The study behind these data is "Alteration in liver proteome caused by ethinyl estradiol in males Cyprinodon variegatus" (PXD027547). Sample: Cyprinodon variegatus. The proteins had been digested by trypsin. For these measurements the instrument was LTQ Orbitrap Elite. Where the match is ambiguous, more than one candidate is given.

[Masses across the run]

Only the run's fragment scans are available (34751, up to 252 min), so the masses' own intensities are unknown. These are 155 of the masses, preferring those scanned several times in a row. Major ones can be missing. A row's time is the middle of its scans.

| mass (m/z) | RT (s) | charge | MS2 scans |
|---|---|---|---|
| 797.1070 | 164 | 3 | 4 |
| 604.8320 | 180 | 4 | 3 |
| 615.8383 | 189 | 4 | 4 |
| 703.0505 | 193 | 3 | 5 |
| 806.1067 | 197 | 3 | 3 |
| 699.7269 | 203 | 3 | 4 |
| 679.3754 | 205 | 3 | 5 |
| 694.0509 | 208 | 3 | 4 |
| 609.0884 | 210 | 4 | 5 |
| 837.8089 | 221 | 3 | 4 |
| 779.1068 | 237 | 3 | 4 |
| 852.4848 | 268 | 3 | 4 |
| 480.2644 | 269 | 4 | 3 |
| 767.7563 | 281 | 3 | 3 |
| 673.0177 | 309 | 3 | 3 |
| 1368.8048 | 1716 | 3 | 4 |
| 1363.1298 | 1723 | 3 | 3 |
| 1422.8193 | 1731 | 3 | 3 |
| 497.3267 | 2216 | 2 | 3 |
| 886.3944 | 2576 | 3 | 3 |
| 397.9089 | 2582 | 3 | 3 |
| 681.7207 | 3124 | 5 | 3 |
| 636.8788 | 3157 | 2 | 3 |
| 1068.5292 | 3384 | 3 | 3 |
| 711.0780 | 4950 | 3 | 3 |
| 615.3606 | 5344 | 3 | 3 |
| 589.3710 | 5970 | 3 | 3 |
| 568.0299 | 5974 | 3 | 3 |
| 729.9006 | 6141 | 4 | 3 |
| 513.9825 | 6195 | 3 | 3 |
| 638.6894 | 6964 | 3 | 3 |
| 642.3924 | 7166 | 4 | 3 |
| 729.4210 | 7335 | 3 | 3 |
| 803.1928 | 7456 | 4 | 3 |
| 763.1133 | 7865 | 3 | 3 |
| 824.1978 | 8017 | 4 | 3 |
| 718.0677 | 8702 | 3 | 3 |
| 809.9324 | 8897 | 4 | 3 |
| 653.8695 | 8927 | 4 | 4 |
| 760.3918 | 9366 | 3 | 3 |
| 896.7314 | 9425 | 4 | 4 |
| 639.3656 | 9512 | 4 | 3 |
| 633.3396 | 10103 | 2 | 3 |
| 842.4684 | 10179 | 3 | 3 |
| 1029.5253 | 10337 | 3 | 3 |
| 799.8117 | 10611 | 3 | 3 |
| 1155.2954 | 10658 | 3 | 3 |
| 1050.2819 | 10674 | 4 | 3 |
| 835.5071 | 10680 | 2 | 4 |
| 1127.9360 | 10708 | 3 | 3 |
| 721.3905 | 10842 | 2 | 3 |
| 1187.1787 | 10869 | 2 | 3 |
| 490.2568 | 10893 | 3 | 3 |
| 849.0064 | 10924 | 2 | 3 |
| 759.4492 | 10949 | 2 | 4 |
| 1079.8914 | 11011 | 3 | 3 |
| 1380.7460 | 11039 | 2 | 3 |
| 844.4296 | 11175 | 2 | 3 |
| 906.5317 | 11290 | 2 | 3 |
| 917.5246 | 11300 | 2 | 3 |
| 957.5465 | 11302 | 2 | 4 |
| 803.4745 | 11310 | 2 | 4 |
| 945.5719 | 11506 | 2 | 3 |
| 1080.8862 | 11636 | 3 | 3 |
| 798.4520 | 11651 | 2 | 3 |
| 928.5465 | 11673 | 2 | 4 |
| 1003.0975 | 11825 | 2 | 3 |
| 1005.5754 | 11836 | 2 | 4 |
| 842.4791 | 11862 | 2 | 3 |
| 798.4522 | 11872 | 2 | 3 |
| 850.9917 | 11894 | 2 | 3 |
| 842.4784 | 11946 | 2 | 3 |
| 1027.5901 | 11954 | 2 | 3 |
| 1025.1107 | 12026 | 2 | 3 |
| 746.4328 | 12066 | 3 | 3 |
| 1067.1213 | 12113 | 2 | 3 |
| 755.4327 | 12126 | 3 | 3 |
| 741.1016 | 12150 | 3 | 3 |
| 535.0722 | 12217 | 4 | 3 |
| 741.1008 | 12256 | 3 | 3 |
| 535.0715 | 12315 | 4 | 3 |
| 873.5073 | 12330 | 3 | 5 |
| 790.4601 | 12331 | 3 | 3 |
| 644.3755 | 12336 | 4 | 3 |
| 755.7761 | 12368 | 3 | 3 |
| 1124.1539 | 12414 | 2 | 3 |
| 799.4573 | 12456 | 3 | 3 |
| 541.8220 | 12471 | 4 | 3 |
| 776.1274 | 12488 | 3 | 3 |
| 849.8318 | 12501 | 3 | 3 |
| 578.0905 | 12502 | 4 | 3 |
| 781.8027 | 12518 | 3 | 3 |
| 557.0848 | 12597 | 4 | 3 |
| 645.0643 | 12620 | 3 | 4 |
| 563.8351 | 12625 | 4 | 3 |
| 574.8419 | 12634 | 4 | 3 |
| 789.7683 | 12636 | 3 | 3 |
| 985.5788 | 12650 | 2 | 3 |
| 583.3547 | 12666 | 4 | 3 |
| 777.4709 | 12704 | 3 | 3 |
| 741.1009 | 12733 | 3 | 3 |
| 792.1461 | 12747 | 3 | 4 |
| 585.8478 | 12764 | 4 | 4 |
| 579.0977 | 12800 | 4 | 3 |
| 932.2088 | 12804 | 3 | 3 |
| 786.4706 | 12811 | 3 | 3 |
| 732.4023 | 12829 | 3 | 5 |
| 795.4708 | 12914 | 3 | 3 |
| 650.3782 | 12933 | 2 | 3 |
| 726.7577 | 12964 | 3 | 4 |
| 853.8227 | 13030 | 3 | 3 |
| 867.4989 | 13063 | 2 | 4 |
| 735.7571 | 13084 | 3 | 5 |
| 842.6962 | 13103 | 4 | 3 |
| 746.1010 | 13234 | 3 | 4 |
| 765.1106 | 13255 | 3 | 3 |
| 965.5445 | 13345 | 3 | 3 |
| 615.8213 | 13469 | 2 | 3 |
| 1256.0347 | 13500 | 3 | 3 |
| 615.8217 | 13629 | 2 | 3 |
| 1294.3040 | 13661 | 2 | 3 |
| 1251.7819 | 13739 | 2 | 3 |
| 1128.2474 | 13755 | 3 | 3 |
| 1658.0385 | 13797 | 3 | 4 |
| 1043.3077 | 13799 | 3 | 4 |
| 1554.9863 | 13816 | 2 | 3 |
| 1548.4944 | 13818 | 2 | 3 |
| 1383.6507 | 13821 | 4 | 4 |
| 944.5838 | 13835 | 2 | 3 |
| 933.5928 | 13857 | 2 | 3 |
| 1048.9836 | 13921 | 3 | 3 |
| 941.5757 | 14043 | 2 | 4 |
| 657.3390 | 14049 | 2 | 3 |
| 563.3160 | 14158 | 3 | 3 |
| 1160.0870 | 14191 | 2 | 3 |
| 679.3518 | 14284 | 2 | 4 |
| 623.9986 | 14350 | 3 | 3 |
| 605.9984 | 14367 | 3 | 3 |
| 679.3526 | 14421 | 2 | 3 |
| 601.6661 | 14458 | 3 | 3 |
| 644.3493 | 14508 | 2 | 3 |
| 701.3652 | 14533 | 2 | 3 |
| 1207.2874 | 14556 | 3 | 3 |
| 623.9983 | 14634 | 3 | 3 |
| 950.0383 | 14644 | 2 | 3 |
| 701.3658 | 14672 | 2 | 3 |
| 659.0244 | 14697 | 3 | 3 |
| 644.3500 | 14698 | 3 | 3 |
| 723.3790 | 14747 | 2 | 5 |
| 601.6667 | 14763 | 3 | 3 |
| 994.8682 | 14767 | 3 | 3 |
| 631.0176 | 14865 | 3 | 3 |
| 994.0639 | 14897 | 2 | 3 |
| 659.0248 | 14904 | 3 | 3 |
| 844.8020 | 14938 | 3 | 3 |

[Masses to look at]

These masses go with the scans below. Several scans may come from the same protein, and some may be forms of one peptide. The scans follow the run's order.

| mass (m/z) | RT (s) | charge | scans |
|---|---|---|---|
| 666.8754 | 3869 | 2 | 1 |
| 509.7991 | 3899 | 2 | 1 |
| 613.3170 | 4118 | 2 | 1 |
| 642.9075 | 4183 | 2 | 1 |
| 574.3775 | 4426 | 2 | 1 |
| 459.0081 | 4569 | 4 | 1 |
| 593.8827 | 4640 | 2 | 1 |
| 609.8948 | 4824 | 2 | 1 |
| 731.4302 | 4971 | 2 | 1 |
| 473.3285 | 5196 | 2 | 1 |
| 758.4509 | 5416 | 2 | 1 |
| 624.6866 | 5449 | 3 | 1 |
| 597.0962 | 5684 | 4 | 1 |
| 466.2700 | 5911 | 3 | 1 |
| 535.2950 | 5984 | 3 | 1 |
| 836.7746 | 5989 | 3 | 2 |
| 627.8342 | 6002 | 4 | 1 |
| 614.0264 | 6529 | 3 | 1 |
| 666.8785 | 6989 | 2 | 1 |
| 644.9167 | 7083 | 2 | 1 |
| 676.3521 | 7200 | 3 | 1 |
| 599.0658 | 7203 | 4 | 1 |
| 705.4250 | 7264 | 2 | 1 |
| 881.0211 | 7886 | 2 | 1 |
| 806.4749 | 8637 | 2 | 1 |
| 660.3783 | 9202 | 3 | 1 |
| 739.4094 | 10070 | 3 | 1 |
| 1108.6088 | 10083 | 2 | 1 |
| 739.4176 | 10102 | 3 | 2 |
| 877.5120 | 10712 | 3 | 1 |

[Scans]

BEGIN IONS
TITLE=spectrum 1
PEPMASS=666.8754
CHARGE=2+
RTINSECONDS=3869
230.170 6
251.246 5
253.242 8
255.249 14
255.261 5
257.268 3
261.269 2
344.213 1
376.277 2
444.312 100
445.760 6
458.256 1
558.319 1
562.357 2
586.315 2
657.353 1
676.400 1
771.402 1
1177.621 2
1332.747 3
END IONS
Plausible peptides:
1) (+229.16)-NNQANWK(+229.16) (fairly confident)
Protein: Epoxide hydrolase 2 (A0A3Q2CHD4)
Interpreted peaks: tag ion (230.170); b1 (344.213); y1 (376.277); b2 (458.256); a3 (558.319); y2 (562.357); b3 (586.315); b4 (657.353); y3 (676.400); b5 (771.402); p (1332.747)

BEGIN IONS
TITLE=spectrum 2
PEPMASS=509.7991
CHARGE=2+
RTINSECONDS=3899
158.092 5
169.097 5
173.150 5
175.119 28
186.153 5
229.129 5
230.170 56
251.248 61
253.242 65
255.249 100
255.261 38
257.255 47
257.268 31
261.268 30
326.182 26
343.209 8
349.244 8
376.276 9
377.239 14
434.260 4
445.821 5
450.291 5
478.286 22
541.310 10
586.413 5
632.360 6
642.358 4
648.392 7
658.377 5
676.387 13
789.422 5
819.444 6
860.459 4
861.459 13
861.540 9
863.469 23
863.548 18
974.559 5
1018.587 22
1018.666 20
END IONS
Plausible peptides:
1) (+229.16)-FTPTPAR (tentative)
Protein: Coatomer subunit delta (A0A3Q2CR23), if the peptide is right
Interpreted peaks: y1-NH3 (158.092); y1 (175.119); y2-NH3 (229.129); tag ion (230.170); y3-NH3 (326.182); y3 (343.209); a1 (349.244); b1 (377.239); a2 (450.291); b2 (478.286); y5 (541.310); y6 (642.358); a4 (648.392); b4-H2O (658.377); b4 (676.387); p (1018.587)

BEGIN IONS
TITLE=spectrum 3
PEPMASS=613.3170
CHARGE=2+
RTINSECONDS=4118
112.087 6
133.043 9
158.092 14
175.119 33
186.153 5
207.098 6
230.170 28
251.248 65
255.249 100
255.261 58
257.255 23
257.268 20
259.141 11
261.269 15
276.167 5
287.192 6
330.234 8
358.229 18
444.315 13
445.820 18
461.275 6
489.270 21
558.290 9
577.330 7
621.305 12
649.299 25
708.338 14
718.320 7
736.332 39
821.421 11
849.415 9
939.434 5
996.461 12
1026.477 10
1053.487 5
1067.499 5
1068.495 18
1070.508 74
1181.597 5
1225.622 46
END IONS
Plausible peptides:
1) (+229.16)-GAMC(+57.02)SLTTR (confident)
Protein: Uncharacterized protein (A0A3Q2G4Z6)
Interpreted peaks: imm. R-NH3 (112.087); imm. C(cam) (133.043); y1-NH3 (158.092); y1 (175.119); tag ion (230.170); y2-NH3 (259.141); y2 (276.167); b1 (287.192); a2 (330.234); b2 (358.229); a3 (461.275); b3 (489.270); y5 (577.330); a4 (621.305); b4 (649.299); a5 (708.338); b5-H2O (718.320); b5 (736.332); a6 (821.421); b6 (849.415); y8 (939.434); p (1225.622)

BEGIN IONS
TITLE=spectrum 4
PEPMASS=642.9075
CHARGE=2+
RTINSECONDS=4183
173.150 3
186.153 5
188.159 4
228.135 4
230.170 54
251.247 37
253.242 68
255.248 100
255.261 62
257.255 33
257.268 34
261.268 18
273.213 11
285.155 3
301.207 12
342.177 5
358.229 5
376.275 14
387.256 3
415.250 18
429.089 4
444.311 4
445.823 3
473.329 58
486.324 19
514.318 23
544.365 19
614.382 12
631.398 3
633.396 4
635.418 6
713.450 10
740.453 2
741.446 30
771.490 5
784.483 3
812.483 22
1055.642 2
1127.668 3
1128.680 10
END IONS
Plausible peptides:
1) (+229.16)-AGGVQVAPK(+229.16) (confident)
Protein: Epoxide hydrolase 2 (A0A3Q2CHD4)
Interpreted peaks: tag ion (230.170); a1 (273.213); GVQ internal (285.155); b1 (301.207); GGVQ internal (342.177); b2 (358.229); y1 (376.275); a3 (387.256); b3 (415.250); y2 (473.329); a4 (486.324); b4 (514.318); y3 (544.365); a6 (713.450); b6 (741.446); y5 (771.490); a7 (784.483); b7 (812.483)

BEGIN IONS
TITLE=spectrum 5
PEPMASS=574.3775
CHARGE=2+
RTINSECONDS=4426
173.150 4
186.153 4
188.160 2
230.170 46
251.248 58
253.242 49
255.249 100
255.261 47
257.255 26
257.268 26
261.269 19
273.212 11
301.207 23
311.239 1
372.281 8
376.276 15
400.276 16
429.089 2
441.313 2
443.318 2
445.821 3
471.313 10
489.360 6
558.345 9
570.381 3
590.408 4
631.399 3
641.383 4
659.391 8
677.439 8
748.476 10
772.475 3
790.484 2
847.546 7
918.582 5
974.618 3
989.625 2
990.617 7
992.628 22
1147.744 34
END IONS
Plausible peptides:
1) (+229.16)-AVASTLK(+229.16) (confident)
Protein: T-complex protein 1 subunit epsilon (A0A3Q2CIH6)
Interpreted peaks: tag ion (230.170); a1 (273.212); b1 (301.207); a2 (372.281); y1 (376.276); b2 (400.276); a3 (443.318); b3 (471.313); y2 (489.360); b4 (558.345); y3 (590.408); a5 (631.399); b5-H2O (641.383); b5 (659.391); y4 (677.439); y5 (748.476); b6 (772.475); y6 (847.546); p (1147.744)

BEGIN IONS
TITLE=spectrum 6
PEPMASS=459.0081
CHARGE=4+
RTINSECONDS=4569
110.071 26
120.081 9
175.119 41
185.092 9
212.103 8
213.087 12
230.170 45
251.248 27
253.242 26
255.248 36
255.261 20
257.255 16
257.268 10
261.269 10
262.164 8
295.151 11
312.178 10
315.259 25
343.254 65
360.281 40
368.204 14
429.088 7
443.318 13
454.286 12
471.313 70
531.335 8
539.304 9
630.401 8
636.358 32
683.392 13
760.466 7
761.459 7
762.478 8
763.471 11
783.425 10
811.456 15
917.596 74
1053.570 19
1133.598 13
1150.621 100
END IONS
Plausible peptides:
1) (+229.16)-LQPDPNRFPGGIHR (confident)
Protein: Alpha-galactosidase (A0A3Q2CIR8)
Interpreted peaks: imm. H (110.071); imm. F (120.081); y1 (175.119); PD-CO internal (185.092); PN internal (212.103); PD internal (213.087); tag ion (230.170); y2-NH3 (295.151); y2 (312.178); a1 (315.259); b1 (343.254); PNR internal (368.204); a2 (443.318); b2-NH3 (454.286); b2 (471.313); y5 (539.304); y6 (636.358); b4 (683.392); y7 (783.425); y9 (1053.570); y10-NH3 (1133.598); y10 (1150.621)

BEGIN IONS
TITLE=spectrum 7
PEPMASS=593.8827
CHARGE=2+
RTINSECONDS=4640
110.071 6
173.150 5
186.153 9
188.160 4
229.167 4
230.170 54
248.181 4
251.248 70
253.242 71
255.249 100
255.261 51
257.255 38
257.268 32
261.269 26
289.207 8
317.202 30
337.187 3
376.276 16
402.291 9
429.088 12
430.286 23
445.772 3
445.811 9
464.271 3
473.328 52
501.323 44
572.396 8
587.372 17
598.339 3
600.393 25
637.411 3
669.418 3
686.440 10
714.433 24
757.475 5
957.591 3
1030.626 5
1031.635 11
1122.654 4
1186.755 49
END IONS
Plausible peptides:
1) (+229.16)-SLAVNPK(+229.16) (confident)
Protein: Talin 1 (A0A3Q2DFV7)
Interpreted peaks: tag ion (230.170); a1 (289.207); b1 (317.202); y1 (376.276); a2 (402.291); b2 (430.286); y2 (473.328); b3 (501.323); a4 (572.396); y3 (587.372); b4 (600.393); y4-NH3 (669.418); y4 (686.440); b5 (714.433); y5 (757.475); p (1186.755)

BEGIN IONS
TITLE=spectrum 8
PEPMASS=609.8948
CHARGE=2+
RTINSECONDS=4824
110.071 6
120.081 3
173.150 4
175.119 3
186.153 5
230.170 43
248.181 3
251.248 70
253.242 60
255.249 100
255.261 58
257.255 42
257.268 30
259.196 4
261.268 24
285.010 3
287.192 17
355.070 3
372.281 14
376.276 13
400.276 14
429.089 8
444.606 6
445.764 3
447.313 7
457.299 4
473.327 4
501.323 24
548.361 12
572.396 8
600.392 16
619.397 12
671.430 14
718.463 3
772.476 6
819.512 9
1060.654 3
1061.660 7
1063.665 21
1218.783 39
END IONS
Plausible peptides:
1) (+229.16)-GITVATAK(+229.16) (confident)
Protein: Talin 1 (A0A3Q2DFV7)
Interpreted peaks: tag ion (230.170); a1 (259.196); b1 (287.192); a2 (372.281); y1 (376.276); b2 (400.276); y2 (447.313); a3 (473.327); b3 (501.323); y3 (548.361); a4 (572.396); b4 (600.392); y4 (619.397); b5 (671.430); y5 (718.463); b6 (772.476); y6 (819.512); p (1218.783)

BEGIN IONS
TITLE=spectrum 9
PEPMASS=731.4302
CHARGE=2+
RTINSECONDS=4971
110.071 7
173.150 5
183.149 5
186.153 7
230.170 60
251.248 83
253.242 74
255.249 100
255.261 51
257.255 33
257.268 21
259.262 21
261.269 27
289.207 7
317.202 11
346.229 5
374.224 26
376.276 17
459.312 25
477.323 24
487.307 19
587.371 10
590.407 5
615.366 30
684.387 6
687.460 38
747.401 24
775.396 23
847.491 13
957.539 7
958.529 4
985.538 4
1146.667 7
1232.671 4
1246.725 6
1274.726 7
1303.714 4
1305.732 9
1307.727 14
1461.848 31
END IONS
Plausible peptides:
1) (+229.16)-SGIQC(+57.02)PITK(+229.16) (confident)
Protein: NPC intracellular cholesterol transporter 2 (A0A3Q2G757)
Interpreted peaks: tag ion (230.170); a1 (289.207); b1 (317.202); a2 (346.229); b2 (374.224); y1 (376.276); a3 (459.312); y2 (477.323); b3 (487.307); a4 (587.371); y3 (590.407); b4 (615.366); y4 (687.460); a5 (747.401); b5 (775.396); y5 (847.491); y6-H2O (957.539); y6-NH3 (958.529); b7 (985.538); p (1461.848)

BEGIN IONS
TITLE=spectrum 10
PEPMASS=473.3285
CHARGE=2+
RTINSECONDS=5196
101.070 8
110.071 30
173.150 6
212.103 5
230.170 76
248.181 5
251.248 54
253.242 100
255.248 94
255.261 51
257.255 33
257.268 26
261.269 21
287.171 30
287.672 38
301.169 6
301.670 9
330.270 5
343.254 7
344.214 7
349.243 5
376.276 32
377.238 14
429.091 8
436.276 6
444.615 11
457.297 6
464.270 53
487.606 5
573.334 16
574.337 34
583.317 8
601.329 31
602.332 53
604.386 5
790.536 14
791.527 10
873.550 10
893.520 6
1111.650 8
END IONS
Plausible peptides: unassigned

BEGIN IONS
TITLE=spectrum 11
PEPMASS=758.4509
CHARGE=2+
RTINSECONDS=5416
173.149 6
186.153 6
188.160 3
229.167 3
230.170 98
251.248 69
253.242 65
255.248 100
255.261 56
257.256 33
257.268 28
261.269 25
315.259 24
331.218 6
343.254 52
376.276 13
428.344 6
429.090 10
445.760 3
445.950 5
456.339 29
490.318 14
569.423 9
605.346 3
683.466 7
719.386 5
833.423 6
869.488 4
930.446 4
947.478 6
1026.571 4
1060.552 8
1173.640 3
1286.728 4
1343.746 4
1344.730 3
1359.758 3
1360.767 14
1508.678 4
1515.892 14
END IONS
Plausible peptides:
1) (+229.16)-LIINNNDNK(+229.16) (confident)
Protein: Coatomer subunit delta (A0A3Q2CR23)
Interpreted peaks: tag ion (230.170); a1 (315.259); b1 (343.254); y1 (376.276); a2 (428.344); b2 (456.339); y2 (490.318); b3 (569.423); y3 (605.346); b4 (683.466); y4 (719.386); y5 (833.423); y6-NH3 (930.446); y6 (947.478); b7 (1026.571); y7 (1060.552); y8 (1173.640); p (1515.892)

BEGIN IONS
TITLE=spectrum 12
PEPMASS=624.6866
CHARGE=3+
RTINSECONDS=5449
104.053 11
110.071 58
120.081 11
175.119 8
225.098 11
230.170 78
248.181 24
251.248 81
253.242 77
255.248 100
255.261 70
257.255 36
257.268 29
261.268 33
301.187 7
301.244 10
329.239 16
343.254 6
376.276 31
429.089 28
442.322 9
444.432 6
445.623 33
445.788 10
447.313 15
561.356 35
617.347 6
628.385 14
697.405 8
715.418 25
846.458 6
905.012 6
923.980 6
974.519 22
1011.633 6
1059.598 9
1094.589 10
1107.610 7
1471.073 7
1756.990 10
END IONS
Plausible peptides:
1) (+229.16)-VLGESMAGISHNAK(+229.16) (confident)
Protein: Talin 1 (A0A3Q2DFV7)
Interpreted peaks: imm. M (104.053); imm. H (110.071); tag ion (230.170); a1 (301.244); b1 (329.239); y1 (376.276); b2 (442.322); y2 (447.313); y3 (561.356); b4 (628.385); b5-H2O (697.405); b5 (715.418); b6 (846.458); b8 (974.519)

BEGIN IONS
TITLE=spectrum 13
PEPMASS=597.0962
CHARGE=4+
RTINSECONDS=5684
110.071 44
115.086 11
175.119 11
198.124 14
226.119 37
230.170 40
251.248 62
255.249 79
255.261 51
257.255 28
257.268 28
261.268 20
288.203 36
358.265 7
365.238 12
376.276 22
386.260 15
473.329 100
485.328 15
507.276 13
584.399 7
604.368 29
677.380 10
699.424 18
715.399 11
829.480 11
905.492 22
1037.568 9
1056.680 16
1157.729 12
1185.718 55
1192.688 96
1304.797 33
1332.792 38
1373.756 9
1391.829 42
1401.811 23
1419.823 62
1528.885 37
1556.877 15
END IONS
Plausible peptides:
1) (+229.16)-GVVVDK(+229.16)EFSHPQMPK(+229.16) (confident)
Protein: T-complex protein 1 subunit epsilon (A0A3Q2CIH6)
Interpreted peaks: imm. H (110.071); PQ-CO internal (198.124); PQ internal (226.119); tag ion (230.170); a2 (358.265); y1 (376.276); b2 (386.260); y2 (473.329); b3 (485.328); b4 (584.399); y3 (604.368); b5 (699.424); y4-NH3 (715.399); y5 (829.480); b6 (1056.680); a7 (1157.729); b7 (1185.718); a8 (1304.797); b8 (1332.792); a9 (1391.829); b9-H2O (1401.811); b9 (1419.823); a10 (1528.885); b10 (1556.877)

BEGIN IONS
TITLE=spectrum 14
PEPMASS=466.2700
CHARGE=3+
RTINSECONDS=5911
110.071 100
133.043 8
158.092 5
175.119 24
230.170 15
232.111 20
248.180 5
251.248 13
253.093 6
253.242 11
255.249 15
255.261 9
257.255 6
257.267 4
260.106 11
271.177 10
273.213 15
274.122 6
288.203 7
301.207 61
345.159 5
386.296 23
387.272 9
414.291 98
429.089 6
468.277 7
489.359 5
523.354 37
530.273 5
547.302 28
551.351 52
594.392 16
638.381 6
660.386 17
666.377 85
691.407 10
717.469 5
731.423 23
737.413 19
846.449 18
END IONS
Plausible peptides:
1) (+229.16)-ALHDALC(+57.02)VIR (confident)
Protein: T-complex protein 1 subunit epsilon (A0A3Q2CIH6)
Interpreted peaks: imm. H (110.071); imm. C(cam) (133.043); y1-NH3 (158.092); y1 (175.119); tag ion (230.170); C(+57.02)V-CO internal (232.111); HD internal (253.093); C(+57.02)V internal (260.106); y2-NH3 (271.177); a1 (273.213); LC(+57.02) internal (274.122); y2 (288.203); b1 (301.207); ALC(+57.02) internal (345.159); a2 (386.296); y3 (387.272); b2 (414.291); a3 (523.354); y4-NH3 (530.273); y4 (547.302); b3 (551.351); a4 (638.381); y5 (660.386); b4 (666.377); y6 (731.423); b5 (737.413); y7 (846.449)

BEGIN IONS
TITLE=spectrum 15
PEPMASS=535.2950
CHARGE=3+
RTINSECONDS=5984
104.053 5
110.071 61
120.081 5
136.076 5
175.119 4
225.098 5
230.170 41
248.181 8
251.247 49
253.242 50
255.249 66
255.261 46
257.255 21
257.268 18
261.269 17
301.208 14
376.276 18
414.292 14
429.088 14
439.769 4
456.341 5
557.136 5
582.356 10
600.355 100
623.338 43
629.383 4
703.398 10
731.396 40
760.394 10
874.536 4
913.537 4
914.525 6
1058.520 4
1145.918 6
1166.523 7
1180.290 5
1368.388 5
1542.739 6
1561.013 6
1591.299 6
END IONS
Plausible peptides:
1) (+229.16)-AIADMLHSC(+57.02)K(+229.16) (confident)
Protein: Talin 1 (A0A3Q2DFV7)
Interpreted peaks: imm. M (104.053); imm. H (110.071); HS internal (225.098); tag ion (230.170); b1 (301.208); y1 (376.276); b2 (414.292); b4 (600.355); y3 (623.338); a5 (703.398); b5 (731.396); y4 (760.394)

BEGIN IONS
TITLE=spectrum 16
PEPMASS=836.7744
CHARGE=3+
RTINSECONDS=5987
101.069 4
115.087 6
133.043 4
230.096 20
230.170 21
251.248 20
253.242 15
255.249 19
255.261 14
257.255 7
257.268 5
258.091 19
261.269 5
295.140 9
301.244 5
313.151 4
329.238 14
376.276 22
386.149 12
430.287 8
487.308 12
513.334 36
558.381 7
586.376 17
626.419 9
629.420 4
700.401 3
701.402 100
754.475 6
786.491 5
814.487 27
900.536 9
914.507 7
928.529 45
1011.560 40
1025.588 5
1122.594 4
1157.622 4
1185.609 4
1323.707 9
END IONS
Plausible peptides:
1) (+229.16)-VTGVDINPC(+57.02)PSQPC(+57.02)QLHK(+229.16) (confident)
Protein: NPC intracellular cholesterol transporter 2 (A0A3Q2G757)
Interpreted peaks: imm. Q (101.069); imm. C(cam) (133.043); PC(+57.02)-CO internal (230.096); tag ion (230.170); PC(+57.02) internal (258.091); PSQ-H2O internal (295.140); a1 (301.244); PSQ internal (313.151); b1 (329.238); y1 (376.276); QPC(+57.02) internal (386.149); b2 (430.287); b3 (487.308); y2 (513.334); a4 (558.381); b4 (586.376); y3 (626.419); b5 (701.402); y4 (754.475); a6 (786.491); b6 (814.487); a7 (900.536); y5 (914.507); b7 (928.529); y6 (1011.560); b8 (1025.588); y7-NH3 (1122.594); a9 (1157.622); b9 (1185.609); y9 (1323.707)

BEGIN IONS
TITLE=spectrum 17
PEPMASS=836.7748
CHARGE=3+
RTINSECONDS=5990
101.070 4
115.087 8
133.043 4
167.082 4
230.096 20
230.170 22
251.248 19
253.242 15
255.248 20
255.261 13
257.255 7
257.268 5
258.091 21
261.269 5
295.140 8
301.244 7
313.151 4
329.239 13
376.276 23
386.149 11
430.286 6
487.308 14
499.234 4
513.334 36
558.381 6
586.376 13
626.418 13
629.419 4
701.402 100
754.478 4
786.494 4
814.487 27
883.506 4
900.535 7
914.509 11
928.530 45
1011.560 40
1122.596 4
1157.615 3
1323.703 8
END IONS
Same precursor as scan 16 and at about the same time. Shared peaks include that scan's b7, y1, y2, y3, y4, y5, y6 and y9.
Plausible peptides:
1) (+229.16)-VTGVDINPC(+57.02)PSQPC(+57.02)QLHK(+229.16) (confident)
Protein: NPC intracellular cholesterol transporter 2 (A0A3Q2G757)
Interpreted peaks: imm. Q (101.070); imm. C(cam) (133.043); PC(+57.02)-CO internal (230.096); tag ion (230.170); PC(+57.02) internal (258.091); PSQ-H2O internal (295.140); a1 (301.244); PSQ internal (313.151); b1 (329.239); y1 (376.276); QPC(+57.02) internal (386.149); b2 (430.286); b3 (487.308); PC(+57.02)QL internal (499.234); y2 (513.334); a4 (558.381); b4 (586.376); y3 (626.418); b5 (701.402); y4 (754.478); a6 (786.494); b6 (814.487); a7 (900.535); y5 (914.509); b7 (928.530); y6 (1011.560); y7-NH3 (1122.596); y9 (1323.703)

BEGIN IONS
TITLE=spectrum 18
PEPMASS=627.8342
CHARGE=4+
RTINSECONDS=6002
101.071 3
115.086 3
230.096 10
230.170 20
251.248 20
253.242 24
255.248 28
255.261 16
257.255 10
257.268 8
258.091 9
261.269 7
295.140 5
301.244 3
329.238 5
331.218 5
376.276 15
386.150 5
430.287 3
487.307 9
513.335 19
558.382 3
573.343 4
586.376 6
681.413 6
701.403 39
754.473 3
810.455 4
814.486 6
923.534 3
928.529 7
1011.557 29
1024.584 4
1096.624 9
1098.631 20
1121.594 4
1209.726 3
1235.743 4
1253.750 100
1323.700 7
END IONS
The same neutral mass as scan 17, in a different charge state and at about the same time. Shared peaks include scan 17's b5, b6, b7, y1, y2, y4, y6 and y9.
Plausible peptides:
1) (+229.16)-VTGVDINPC(+57.02)PSQPC(+57.02)QLHK(+229.16) (confident)
Protein: NPC intracellular cholesterol transporter 2 (A0A3Q2G757)
Interpreted peaks: imm. Q (101.071); tag ion (230.170); a1 (301.244); b1 (329.238); y1 (376.276); QPC(+57.02) internal (386.150); b2 (430.287); b3 (487.307); y2 (513.335); a4 (558.382); b4 (586.376); b5 (701.403); y4 (754.473); b6 (814.486); b7 (928.529); y6 (1011.557); y9 (1323.700)
Looks chimeric with: (+229.16)-TLEGFTK(+229.16)/2 at m/z 627.38, with b3 (573.343); y4 (681.413); y5 (810.455); y6 (923.534)

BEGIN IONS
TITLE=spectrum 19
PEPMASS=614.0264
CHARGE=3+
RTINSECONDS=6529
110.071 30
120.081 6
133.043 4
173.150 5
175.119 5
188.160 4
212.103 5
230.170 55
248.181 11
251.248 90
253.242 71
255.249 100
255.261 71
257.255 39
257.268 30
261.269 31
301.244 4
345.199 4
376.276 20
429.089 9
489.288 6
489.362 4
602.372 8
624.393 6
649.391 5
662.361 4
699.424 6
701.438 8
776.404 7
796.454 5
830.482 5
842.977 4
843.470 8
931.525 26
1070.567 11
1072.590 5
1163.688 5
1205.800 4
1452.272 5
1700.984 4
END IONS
Plausible peptides:
1) (+229.16)-DNK(+229.16)DLFC(+57.02)IK(+229.16) (fairly confident)
Protein: NPC intracellular cholesterol transporter 2 (A0A3Q2G757)
Interpreted peaks: imm. F (120.081); imm. C(cam) (133.043); tag ion (230.170); b1 (345.199); y1 (376.276); y2 (489.362); y3 (649.391); y4 (796.454); b4 (931.525)

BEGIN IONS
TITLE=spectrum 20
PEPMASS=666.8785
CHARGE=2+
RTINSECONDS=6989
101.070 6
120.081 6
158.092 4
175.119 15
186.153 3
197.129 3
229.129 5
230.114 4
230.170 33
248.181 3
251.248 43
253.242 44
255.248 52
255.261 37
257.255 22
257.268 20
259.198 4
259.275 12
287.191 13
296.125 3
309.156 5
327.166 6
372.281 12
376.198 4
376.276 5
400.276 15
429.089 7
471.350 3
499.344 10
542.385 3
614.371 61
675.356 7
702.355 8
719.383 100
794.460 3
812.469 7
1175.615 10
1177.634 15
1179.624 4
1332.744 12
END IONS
Plausible peptides:
1) (+229.16)-GLVDPTQFAR (confident)
Protein: Talin 1 (A0A3Q2DFV7)
Interpreted peaks: imm. Q (101.070); imm. F (120.081); y1-NH3 (158.092); y1 (175.119); y2-NH3 (229.129); TQ internal (230.114); tag ion (230.170); a1 (259.198); b1 (287.191); PTQ-H2O internal (309.156); PTQ internal (327.166); a2 (372.281); y3-NH3 (376.198); b2 (400.276); a3 (471.350); b3 (499.344); b4 (614.371); y6-NH3 (702.355); y6 (719.383); b6-H2O (794.460); b6 (812.469); p (1332.744)

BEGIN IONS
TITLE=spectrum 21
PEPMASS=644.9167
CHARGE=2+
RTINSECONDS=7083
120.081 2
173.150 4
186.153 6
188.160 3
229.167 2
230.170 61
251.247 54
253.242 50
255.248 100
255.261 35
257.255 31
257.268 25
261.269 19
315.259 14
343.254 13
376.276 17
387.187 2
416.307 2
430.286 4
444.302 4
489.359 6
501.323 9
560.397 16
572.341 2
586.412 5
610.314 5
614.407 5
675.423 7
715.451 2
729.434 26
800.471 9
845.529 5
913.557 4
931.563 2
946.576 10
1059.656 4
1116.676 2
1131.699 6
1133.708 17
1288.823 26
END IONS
Plausible peptides:
1) (+229.16)-LTGIDALK(+229.16) (confident)
Protein: T-complex protein 1 subunit epsilon (A0A3Q2CIH6)
Interpreted peaks: tag ion (230.170); a1 (315.259); b1 (343.254); y1 (376.276); TGID internal (387.187); a2 (416.307); b2 (444.302); y2 (489.359); b3 (501.323); y3 (560.397); a4 (586.412); b4 (614.407); y4 (675.423); b5 (729.434); b6 (800.471); y6 (845.529); b7 (913.557); y7 (946.576); p (1288.823)

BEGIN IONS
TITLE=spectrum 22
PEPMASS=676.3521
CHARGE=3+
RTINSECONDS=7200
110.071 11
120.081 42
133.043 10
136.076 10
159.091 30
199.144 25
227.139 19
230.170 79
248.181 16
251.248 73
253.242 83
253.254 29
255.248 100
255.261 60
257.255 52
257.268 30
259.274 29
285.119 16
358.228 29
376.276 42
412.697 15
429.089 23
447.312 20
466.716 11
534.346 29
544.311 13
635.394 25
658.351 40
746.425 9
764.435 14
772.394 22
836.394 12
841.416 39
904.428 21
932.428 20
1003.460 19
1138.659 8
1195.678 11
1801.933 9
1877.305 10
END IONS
Plausible peptides:
1) (+229.16)-QWNNC(+57.02)AFLETSAK(+229.16) (confident)
Protein: Ras-related protein Rap-1b (A0A3Q2G4B0)
Interpreted peaks: imm. F (120.081); imm. C(cam) (133.043); imm. W (159.091); tag ion (230.170); b1 (358.228); y1 (376.276); y2 (447.312); y3 (534.346); b2 (544.311); y4 (635.394); b3 (658.351); y5-H2O (746.425); y5 (764.435); b4 (772.394); a5 (904.428); b5 (932.428); b6 (1003.460)

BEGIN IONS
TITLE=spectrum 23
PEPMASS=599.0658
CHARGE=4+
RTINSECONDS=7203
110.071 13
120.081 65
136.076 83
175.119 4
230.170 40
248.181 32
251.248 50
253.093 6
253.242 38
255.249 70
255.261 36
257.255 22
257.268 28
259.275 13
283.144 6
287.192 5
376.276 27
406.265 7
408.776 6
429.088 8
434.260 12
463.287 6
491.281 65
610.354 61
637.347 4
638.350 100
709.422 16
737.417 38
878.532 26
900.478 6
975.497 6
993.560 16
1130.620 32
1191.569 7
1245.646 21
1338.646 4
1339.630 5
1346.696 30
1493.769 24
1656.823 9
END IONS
Plausible peptides: no peptide assigned

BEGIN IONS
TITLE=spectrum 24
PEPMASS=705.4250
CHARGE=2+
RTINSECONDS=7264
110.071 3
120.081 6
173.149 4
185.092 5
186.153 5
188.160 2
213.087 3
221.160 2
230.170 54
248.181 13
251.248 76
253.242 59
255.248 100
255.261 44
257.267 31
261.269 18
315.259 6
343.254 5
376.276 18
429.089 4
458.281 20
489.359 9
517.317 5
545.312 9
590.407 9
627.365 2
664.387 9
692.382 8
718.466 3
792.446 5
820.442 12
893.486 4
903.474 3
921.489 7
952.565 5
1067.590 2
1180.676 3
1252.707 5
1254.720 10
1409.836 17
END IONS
Plausible peptides:
1) (+229.16)-LDSFQTLK(+229.16) (confident)
Protein: RAB31, member RAS oncogene family (A0A3Q2CCJ0)
Interpreted peaks: imm. F (120.081); tag ion (230.170); a1 (315.259); b1 (343.254); y1 (376.276); b2 (458.281); y2 (489.359); a3 (517.317); b3 (545.312); y3 (590.407); a4 (664.387); b4 (692.382); y4 (718.466); a5 (792.446); b5 (820.442); b6-H2O (903.474); b6 (921.489); y6 (952.565); y7 (1067.590); p (1409.836)

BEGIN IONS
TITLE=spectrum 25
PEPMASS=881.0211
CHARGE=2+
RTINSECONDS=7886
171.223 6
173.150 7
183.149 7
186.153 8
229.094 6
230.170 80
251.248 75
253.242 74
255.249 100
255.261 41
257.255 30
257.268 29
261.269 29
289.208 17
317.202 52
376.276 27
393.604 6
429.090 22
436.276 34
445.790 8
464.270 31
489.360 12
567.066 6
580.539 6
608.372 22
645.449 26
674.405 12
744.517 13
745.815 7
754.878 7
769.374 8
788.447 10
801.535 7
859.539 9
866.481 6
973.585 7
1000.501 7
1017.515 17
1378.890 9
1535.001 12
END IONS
Plausible peptides:
1) (+229.16)-SFPLNNDVGVLK(+229.16) (confident)
Protein: Coatomer subunit delta (A0A3Q2CR23)
Interpreted peaks: tag ion (230.170); a1 (289.208); b1 (317.202); y1 (376.276); a2 (436.276); b2 (464.270); y2 (489.360); y4 (645.449); b4 (674.405); y5 (744.517); b5 (788.447); y6 (859.539); y7 (973.585); b7-NH3 (1000.501); b7 (1017.515)

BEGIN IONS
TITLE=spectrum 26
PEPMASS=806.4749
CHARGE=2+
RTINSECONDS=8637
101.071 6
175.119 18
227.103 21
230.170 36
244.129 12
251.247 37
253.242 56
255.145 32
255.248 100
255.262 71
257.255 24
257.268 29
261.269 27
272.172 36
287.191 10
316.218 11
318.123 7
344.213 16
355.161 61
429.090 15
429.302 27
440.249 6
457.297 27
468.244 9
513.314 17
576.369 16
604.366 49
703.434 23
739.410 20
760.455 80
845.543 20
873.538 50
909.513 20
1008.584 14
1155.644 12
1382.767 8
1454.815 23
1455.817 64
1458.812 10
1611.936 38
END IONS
Plausible peptides:
1) (+229.16)-GGLFVGLPEQIPR (confident)
Protein: Epoxide hydrolase 2 (A0A3Q2CHD4)
Interpreted peaks: imm. Q (101.071); y1 (175.119); tag ion (230.170); y2-NH3 (255.145); y2 (272.172); b1 (287.191); a2 (316.218); b2 (344.213); PEQ internal (355.161); a3 (429.302); b3 (457.297); LPEQ internal (468.244); y4 (513.314); a4 (576.369); b4 (604.366); b5 (703.434); y6 (739.410); b6 (760.455); a7 (845.543); b7 (873.538); y8 (909.513); y9 (1008.584); y10 (1155.644); p (1611.936)

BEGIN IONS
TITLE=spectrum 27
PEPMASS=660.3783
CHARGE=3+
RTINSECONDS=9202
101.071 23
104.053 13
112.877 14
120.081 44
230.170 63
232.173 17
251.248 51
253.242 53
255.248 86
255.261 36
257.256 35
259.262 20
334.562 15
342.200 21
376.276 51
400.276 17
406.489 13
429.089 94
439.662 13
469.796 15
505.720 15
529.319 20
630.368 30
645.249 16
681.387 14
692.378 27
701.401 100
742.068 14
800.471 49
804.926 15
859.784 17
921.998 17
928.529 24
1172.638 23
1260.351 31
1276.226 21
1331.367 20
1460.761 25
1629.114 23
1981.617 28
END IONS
Plausible peptides:
1) (+229.16)-VAETAVQLFVSNDK(+229.16) (confident)
Protein: Eukaryotic peptide chain release factor subunit 1 (A0A3Q2E1M5)
Interpreted peaks: imm. Q (101.071); imm. F (120.081); tag ion (230.170); y1 (376.276); b2 (400.276); b3 (529.319); b4 (630.368); y4 (692.378); b5 (701.401); b6 (800.471); b7 (928.529)

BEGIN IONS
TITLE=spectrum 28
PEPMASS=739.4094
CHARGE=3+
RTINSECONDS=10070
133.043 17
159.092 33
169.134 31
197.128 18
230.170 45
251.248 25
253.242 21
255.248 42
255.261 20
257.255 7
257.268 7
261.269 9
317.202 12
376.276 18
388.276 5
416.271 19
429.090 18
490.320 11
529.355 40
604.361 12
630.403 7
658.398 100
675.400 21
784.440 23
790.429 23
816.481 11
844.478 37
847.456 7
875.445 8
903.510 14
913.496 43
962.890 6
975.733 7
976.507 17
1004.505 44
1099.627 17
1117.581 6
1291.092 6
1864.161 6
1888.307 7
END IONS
Plausible peptides:
1) (+229.16)-SVLEWC(+57.02)LPVIDANNK(+229.16) (confident)
Protein: Coatomer subunit delta (A0A3Q2CR23)
Interpreted peaks: imm. C(cam) (133.043); imm. W (159.092); PV-CO internal (169.134); PV internal (197.128); tag ion (230.170); b1 (317.202); y1 (376.276); a2 (388.276); b2 (416.271); y2 (490.320); b3 (529.355); y3 (604.361); a4 (630.403); b4 (658.398); y4 (675.400); y5 (790.429); a5 (816.481); b5 (844.478); y6 (903.510); a6 (976.507); b6 (1004.505); y8 (1099.627)

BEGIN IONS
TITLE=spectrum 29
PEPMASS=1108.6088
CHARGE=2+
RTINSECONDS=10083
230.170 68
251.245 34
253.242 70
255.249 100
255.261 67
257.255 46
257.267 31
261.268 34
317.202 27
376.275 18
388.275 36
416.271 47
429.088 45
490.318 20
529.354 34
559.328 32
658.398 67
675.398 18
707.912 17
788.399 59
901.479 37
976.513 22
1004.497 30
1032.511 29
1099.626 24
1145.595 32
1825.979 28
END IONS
The same neutral mass as scan 28, in a different charge state and at about the same time. Shared peaks include scan 28's b2, b3, b4, b6, y1, y2, y4 and y8.
Plausible peptides:
1) (+229.16)-SVLEWC(+57.02)LPVIDANNK(+229.16) (confident)
Protein: Coatomer subunit delta (A0A3Q2CR23)
Interpreted peaks: tag ion (230.170); b1 (317.202); y1 (376.275); a2 (388.275); b2 (416.271); y2 (490.318); b3 (529.354); b4 (658.398); y4 (675.398); a6 (976.513); b6 (1004.497); y8 (1099.626)

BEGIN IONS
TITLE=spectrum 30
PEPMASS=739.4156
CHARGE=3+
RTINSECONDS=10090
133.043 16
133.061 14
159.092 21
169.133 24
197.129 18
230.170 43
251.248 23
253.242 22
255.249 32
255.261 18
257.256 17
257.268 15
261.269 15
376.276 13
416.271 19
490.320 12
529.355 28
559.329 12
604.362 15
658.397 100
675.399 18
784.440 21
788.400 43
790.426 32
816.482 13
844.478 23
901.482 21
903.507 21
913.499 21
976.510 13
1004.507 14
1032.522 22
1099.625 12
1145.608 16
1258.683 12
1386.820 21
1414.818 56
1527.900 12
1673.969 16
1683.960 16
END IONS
The same precursor as scan 28 and at about the same time. Recurring here: that scan's b6, y1, y2, y3, y4, y5, y6 and y8.
Plausible peptides:
1) (+229.16)-SVLEWC(+57.02)LPVIDANNK(+229.16) (fairly confident)
Protein: Coatomer subunit delta (A0A3Q2CR23)
Interpreted peaks: imm. C(cam) (133.043); imm. W (159.092); tag ion (230.170); y1 (376.276); b2 (416.271); y2 (490.320); b3 (529.355); y3 (604.362); b4 (658.397); y4 (675.399); y5 (790.426); a5 (816.482); b5 (844.478); y6 (903.507); a6 (976.510); b6 (1004.507); y8 (1099.625)

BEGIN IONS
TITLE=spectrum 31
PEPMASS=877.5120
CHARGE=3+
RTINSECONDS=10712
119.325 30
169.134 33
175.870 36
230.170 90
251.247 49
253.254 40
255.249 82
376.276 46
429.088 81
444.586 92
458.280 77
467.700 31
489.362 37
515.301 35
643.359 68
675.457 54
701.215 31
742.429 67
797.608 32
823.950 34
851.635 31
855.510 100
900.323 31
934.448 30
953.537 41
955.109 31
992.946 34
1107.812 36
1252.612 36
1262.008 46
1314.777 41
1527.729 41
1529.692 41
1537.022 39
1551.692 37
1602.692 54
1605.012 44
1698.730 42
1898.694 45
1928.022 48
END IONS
Plausible peptides:
1) (+229.16)-LN(+0.98)GQVLNFTVPVTDQVSVIK(+229.16) (fairly confident)
Protein: Splicing factor 3A subunit 1 (A0A3Q2CEJ2)
Interpreted peaks: tag ion (230.170); y1 (376.276); b2 (458.280); y2 (489.362); b3 (515.301); b4 (643.359); y4 (675.457); b5 (742.429); b6 (855.510); y10 (1314.777)

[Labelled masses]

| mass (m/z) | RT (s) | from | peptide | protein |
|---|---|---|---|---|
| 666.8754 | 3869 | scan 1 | (+229.16)-NNQANWK(+229.16) | Epoxide hydrolase 2 (A0A3Q2CHD4) |
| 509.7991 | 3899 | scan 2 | (+229.16)-FTPTPAR (uncertain) | Coatomer subunit delta (A0A3Q2CR23), if the peptide is right |
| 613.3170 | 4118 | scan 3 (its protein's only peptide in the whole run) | (+229.16)-GAMC(+57.02)SLTTR | Uncharacterized protein (A0A3Q2G4Z6) (rests on one peptide) |
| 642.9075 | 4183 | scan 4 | (+229.16)-AGGVQVAPK(+229.16) | Epoxide hydrolase 2 (A0A3Q2CHD4) |
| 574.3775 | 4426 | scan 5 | (+229.16)-AVASTLK(+229.16) | T-complex protein 1 subunit epsilon (A0A3Q2CIH6) |
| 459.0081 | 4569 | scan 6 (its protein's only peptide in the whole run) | (+229.16)-LQPDPNRFPGGIHR | Alpha-galactosidase (A0A3Q2CIR8) (rests on one peptide) |
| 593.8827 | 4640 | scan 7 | (+229.16)-SLAVNPK(+229.16) | Talin 1 (A0A3Q2DFV7) |
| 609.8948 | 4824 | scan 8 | (+229.16)-GITVATAK(+229.16) | Talin 1 (A0A3Q2DFV7) |
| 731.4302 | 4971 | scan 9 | (+229.16)-SGIQC(+57.02)PITK(+229.16) | NPC intracellular cholesterol transporter 2 (A0A3Q2G757) |
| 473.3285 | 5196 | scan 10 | unassigned | - |
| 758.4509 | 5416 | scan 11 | (+229.16)-LIINNNDNK(+229.16) | Coatomer subunit delta (A0A3Q2CR23) |
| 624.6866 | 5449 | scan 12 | (+229.16)-VLGESMAGISHNAK(+229.16) | Talin 1 (A0A3Q2DFV7) |
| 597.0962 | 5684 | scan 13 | (+229.16)-GVVVDK(+229.16)EFSHPQMPK(+229.16) | T-complex protein 1 subunit epsilon (A0A3Q2CIH6) |
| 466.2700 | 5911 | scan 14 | (+229.16)-ALHDALC(+57.02)VIR | T-complex protein 1 subunit epsilon (A0A3Q2CIH6) |
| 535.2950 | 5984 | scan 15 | (+229.16)-AIADMLHSC(+57.02)K(+229.16) | Talin 1 (A0A3Q2DFV7) |
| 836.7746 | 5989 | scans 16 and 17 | (+229.16)-VTGVDINPC(+57.02)PSQPC(+57.02)QLHK(+229.16) | NPC intracellular cholesterol transporter 2 (A0A3Q2G757) |
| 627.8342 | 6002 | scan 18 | (+229.16)-VTGVDINPC(+57.02)PSQPC(+57.02)QLHK(+229.16) | NPC intracellular cholesterol transporter 2 (A0A3Q2G757) |
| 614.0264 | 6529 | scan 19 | (+229.16)-DNK(+229.16)DLFC(+57.02)IK(+229.16) | NPC intracellular cholesterol transporter 2 (A0A3Q2G757) |
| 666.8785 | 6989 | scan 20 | (+229.16)-GLVDPTQFAR | Talin 1 (A0A3Q2DFV7) |
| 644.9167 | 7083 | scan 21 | (+229.16)-LTGIDALK(+229.16) | T-complex protein 1 subunit epsilon (A0A3Q2CIH6) |
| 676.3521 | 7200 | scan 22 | (+229.16)-QWNNC(+57.02)AFLETSAK(+229.16) | Ras-related protein Rap-1b (A0A3Q2G4B0) |
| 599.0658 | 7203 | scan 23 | unassigned | - |
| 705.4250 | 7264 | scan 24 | (+229.16)-LDSFQTLK(+229.16) | RAB31, member RAS oncogene family (A0A3Q2CCJ0) |
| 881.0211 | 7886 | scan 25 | (+229.16)-SFPLNNDVGVLK(+229.16) | Coatomer subunit delta (A0A3Q2CR23) |
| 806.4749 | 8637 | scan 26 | (+229.16)-GGLFVGLPEQIPR | Epoxide hydrolase 2 (A0A3Q2CHD4) |
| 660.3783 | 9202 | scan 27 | (+229.16)-VAETAVQLFVSNDK(+229.16) | Eukaryotic peptide chain release factor subunit 1 (A0A3Q2E1M5) |
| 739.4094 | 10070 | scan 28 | (+229.16)-SVLEWC(+57.02)LPVIDANNK(+229.16) | Coatomer subunit delta (A0A3Q2CR23) |
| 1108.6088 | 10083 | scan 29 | (+229.16)-SVLEWC(+57.02)LPVIDANNK(+229.16) | Coatomer subunit delta (A0A3Q2CR23) |
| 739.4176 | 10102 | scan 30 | (+229.16)-SVLEWC(+57.02)LPVIDANNK(+229.16) | Coatomer subunit delta (A0A3Q2CR23) |
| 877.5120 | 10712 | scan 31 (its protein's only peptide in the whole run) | (+229.16)-LN(+0.98)GQVLNFTVPVTDQVSVIK(+229.16) | Splicing factor 3A subunit 1 (A0A3Q2CEJ2) (rests on one peptide) |

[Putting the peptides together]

- Scans 1, 4 and 26: 3 peptides of Epoxide hydrolase 2 (A0A3Q2CHD4). These scans cover residues 218-230, 260-266 and 341-349 of its 350 residues.
- Scans 5, 13, 14 and 21: 4 peptides of T-complex protein 1 subunit epsilon (A0A3Q2CIH6). These scans cover residues 28-35, 43-49, 227-241 and 401-410 of its 541 residues.
- Scans 7, 8, 12, 15 and 20: 5 peptides of Talin 1 (A0A3Q2DFV7). These scans cover residues 1326-1339, 1384-1393, 1543-1549, 2104-2111 and 2134-2143 of its 2232 residues.
- Scans 9, 16, 17, 18 and 19: 3 peptides of NPC intracellular cholesterol transporter 2 (A0A3Q2G757). These scans cover residues 52-69, 113-121 and 152-160 of its 167 residues.
- Scans 11, 25, 28, 29 and 30: 3 peptides of Coatomer subunit delta (A0A3Q2CR23). These scans cover residues 312-320, 349-360 and 433-447 of its 508 residues. Scan 2 may belong here too.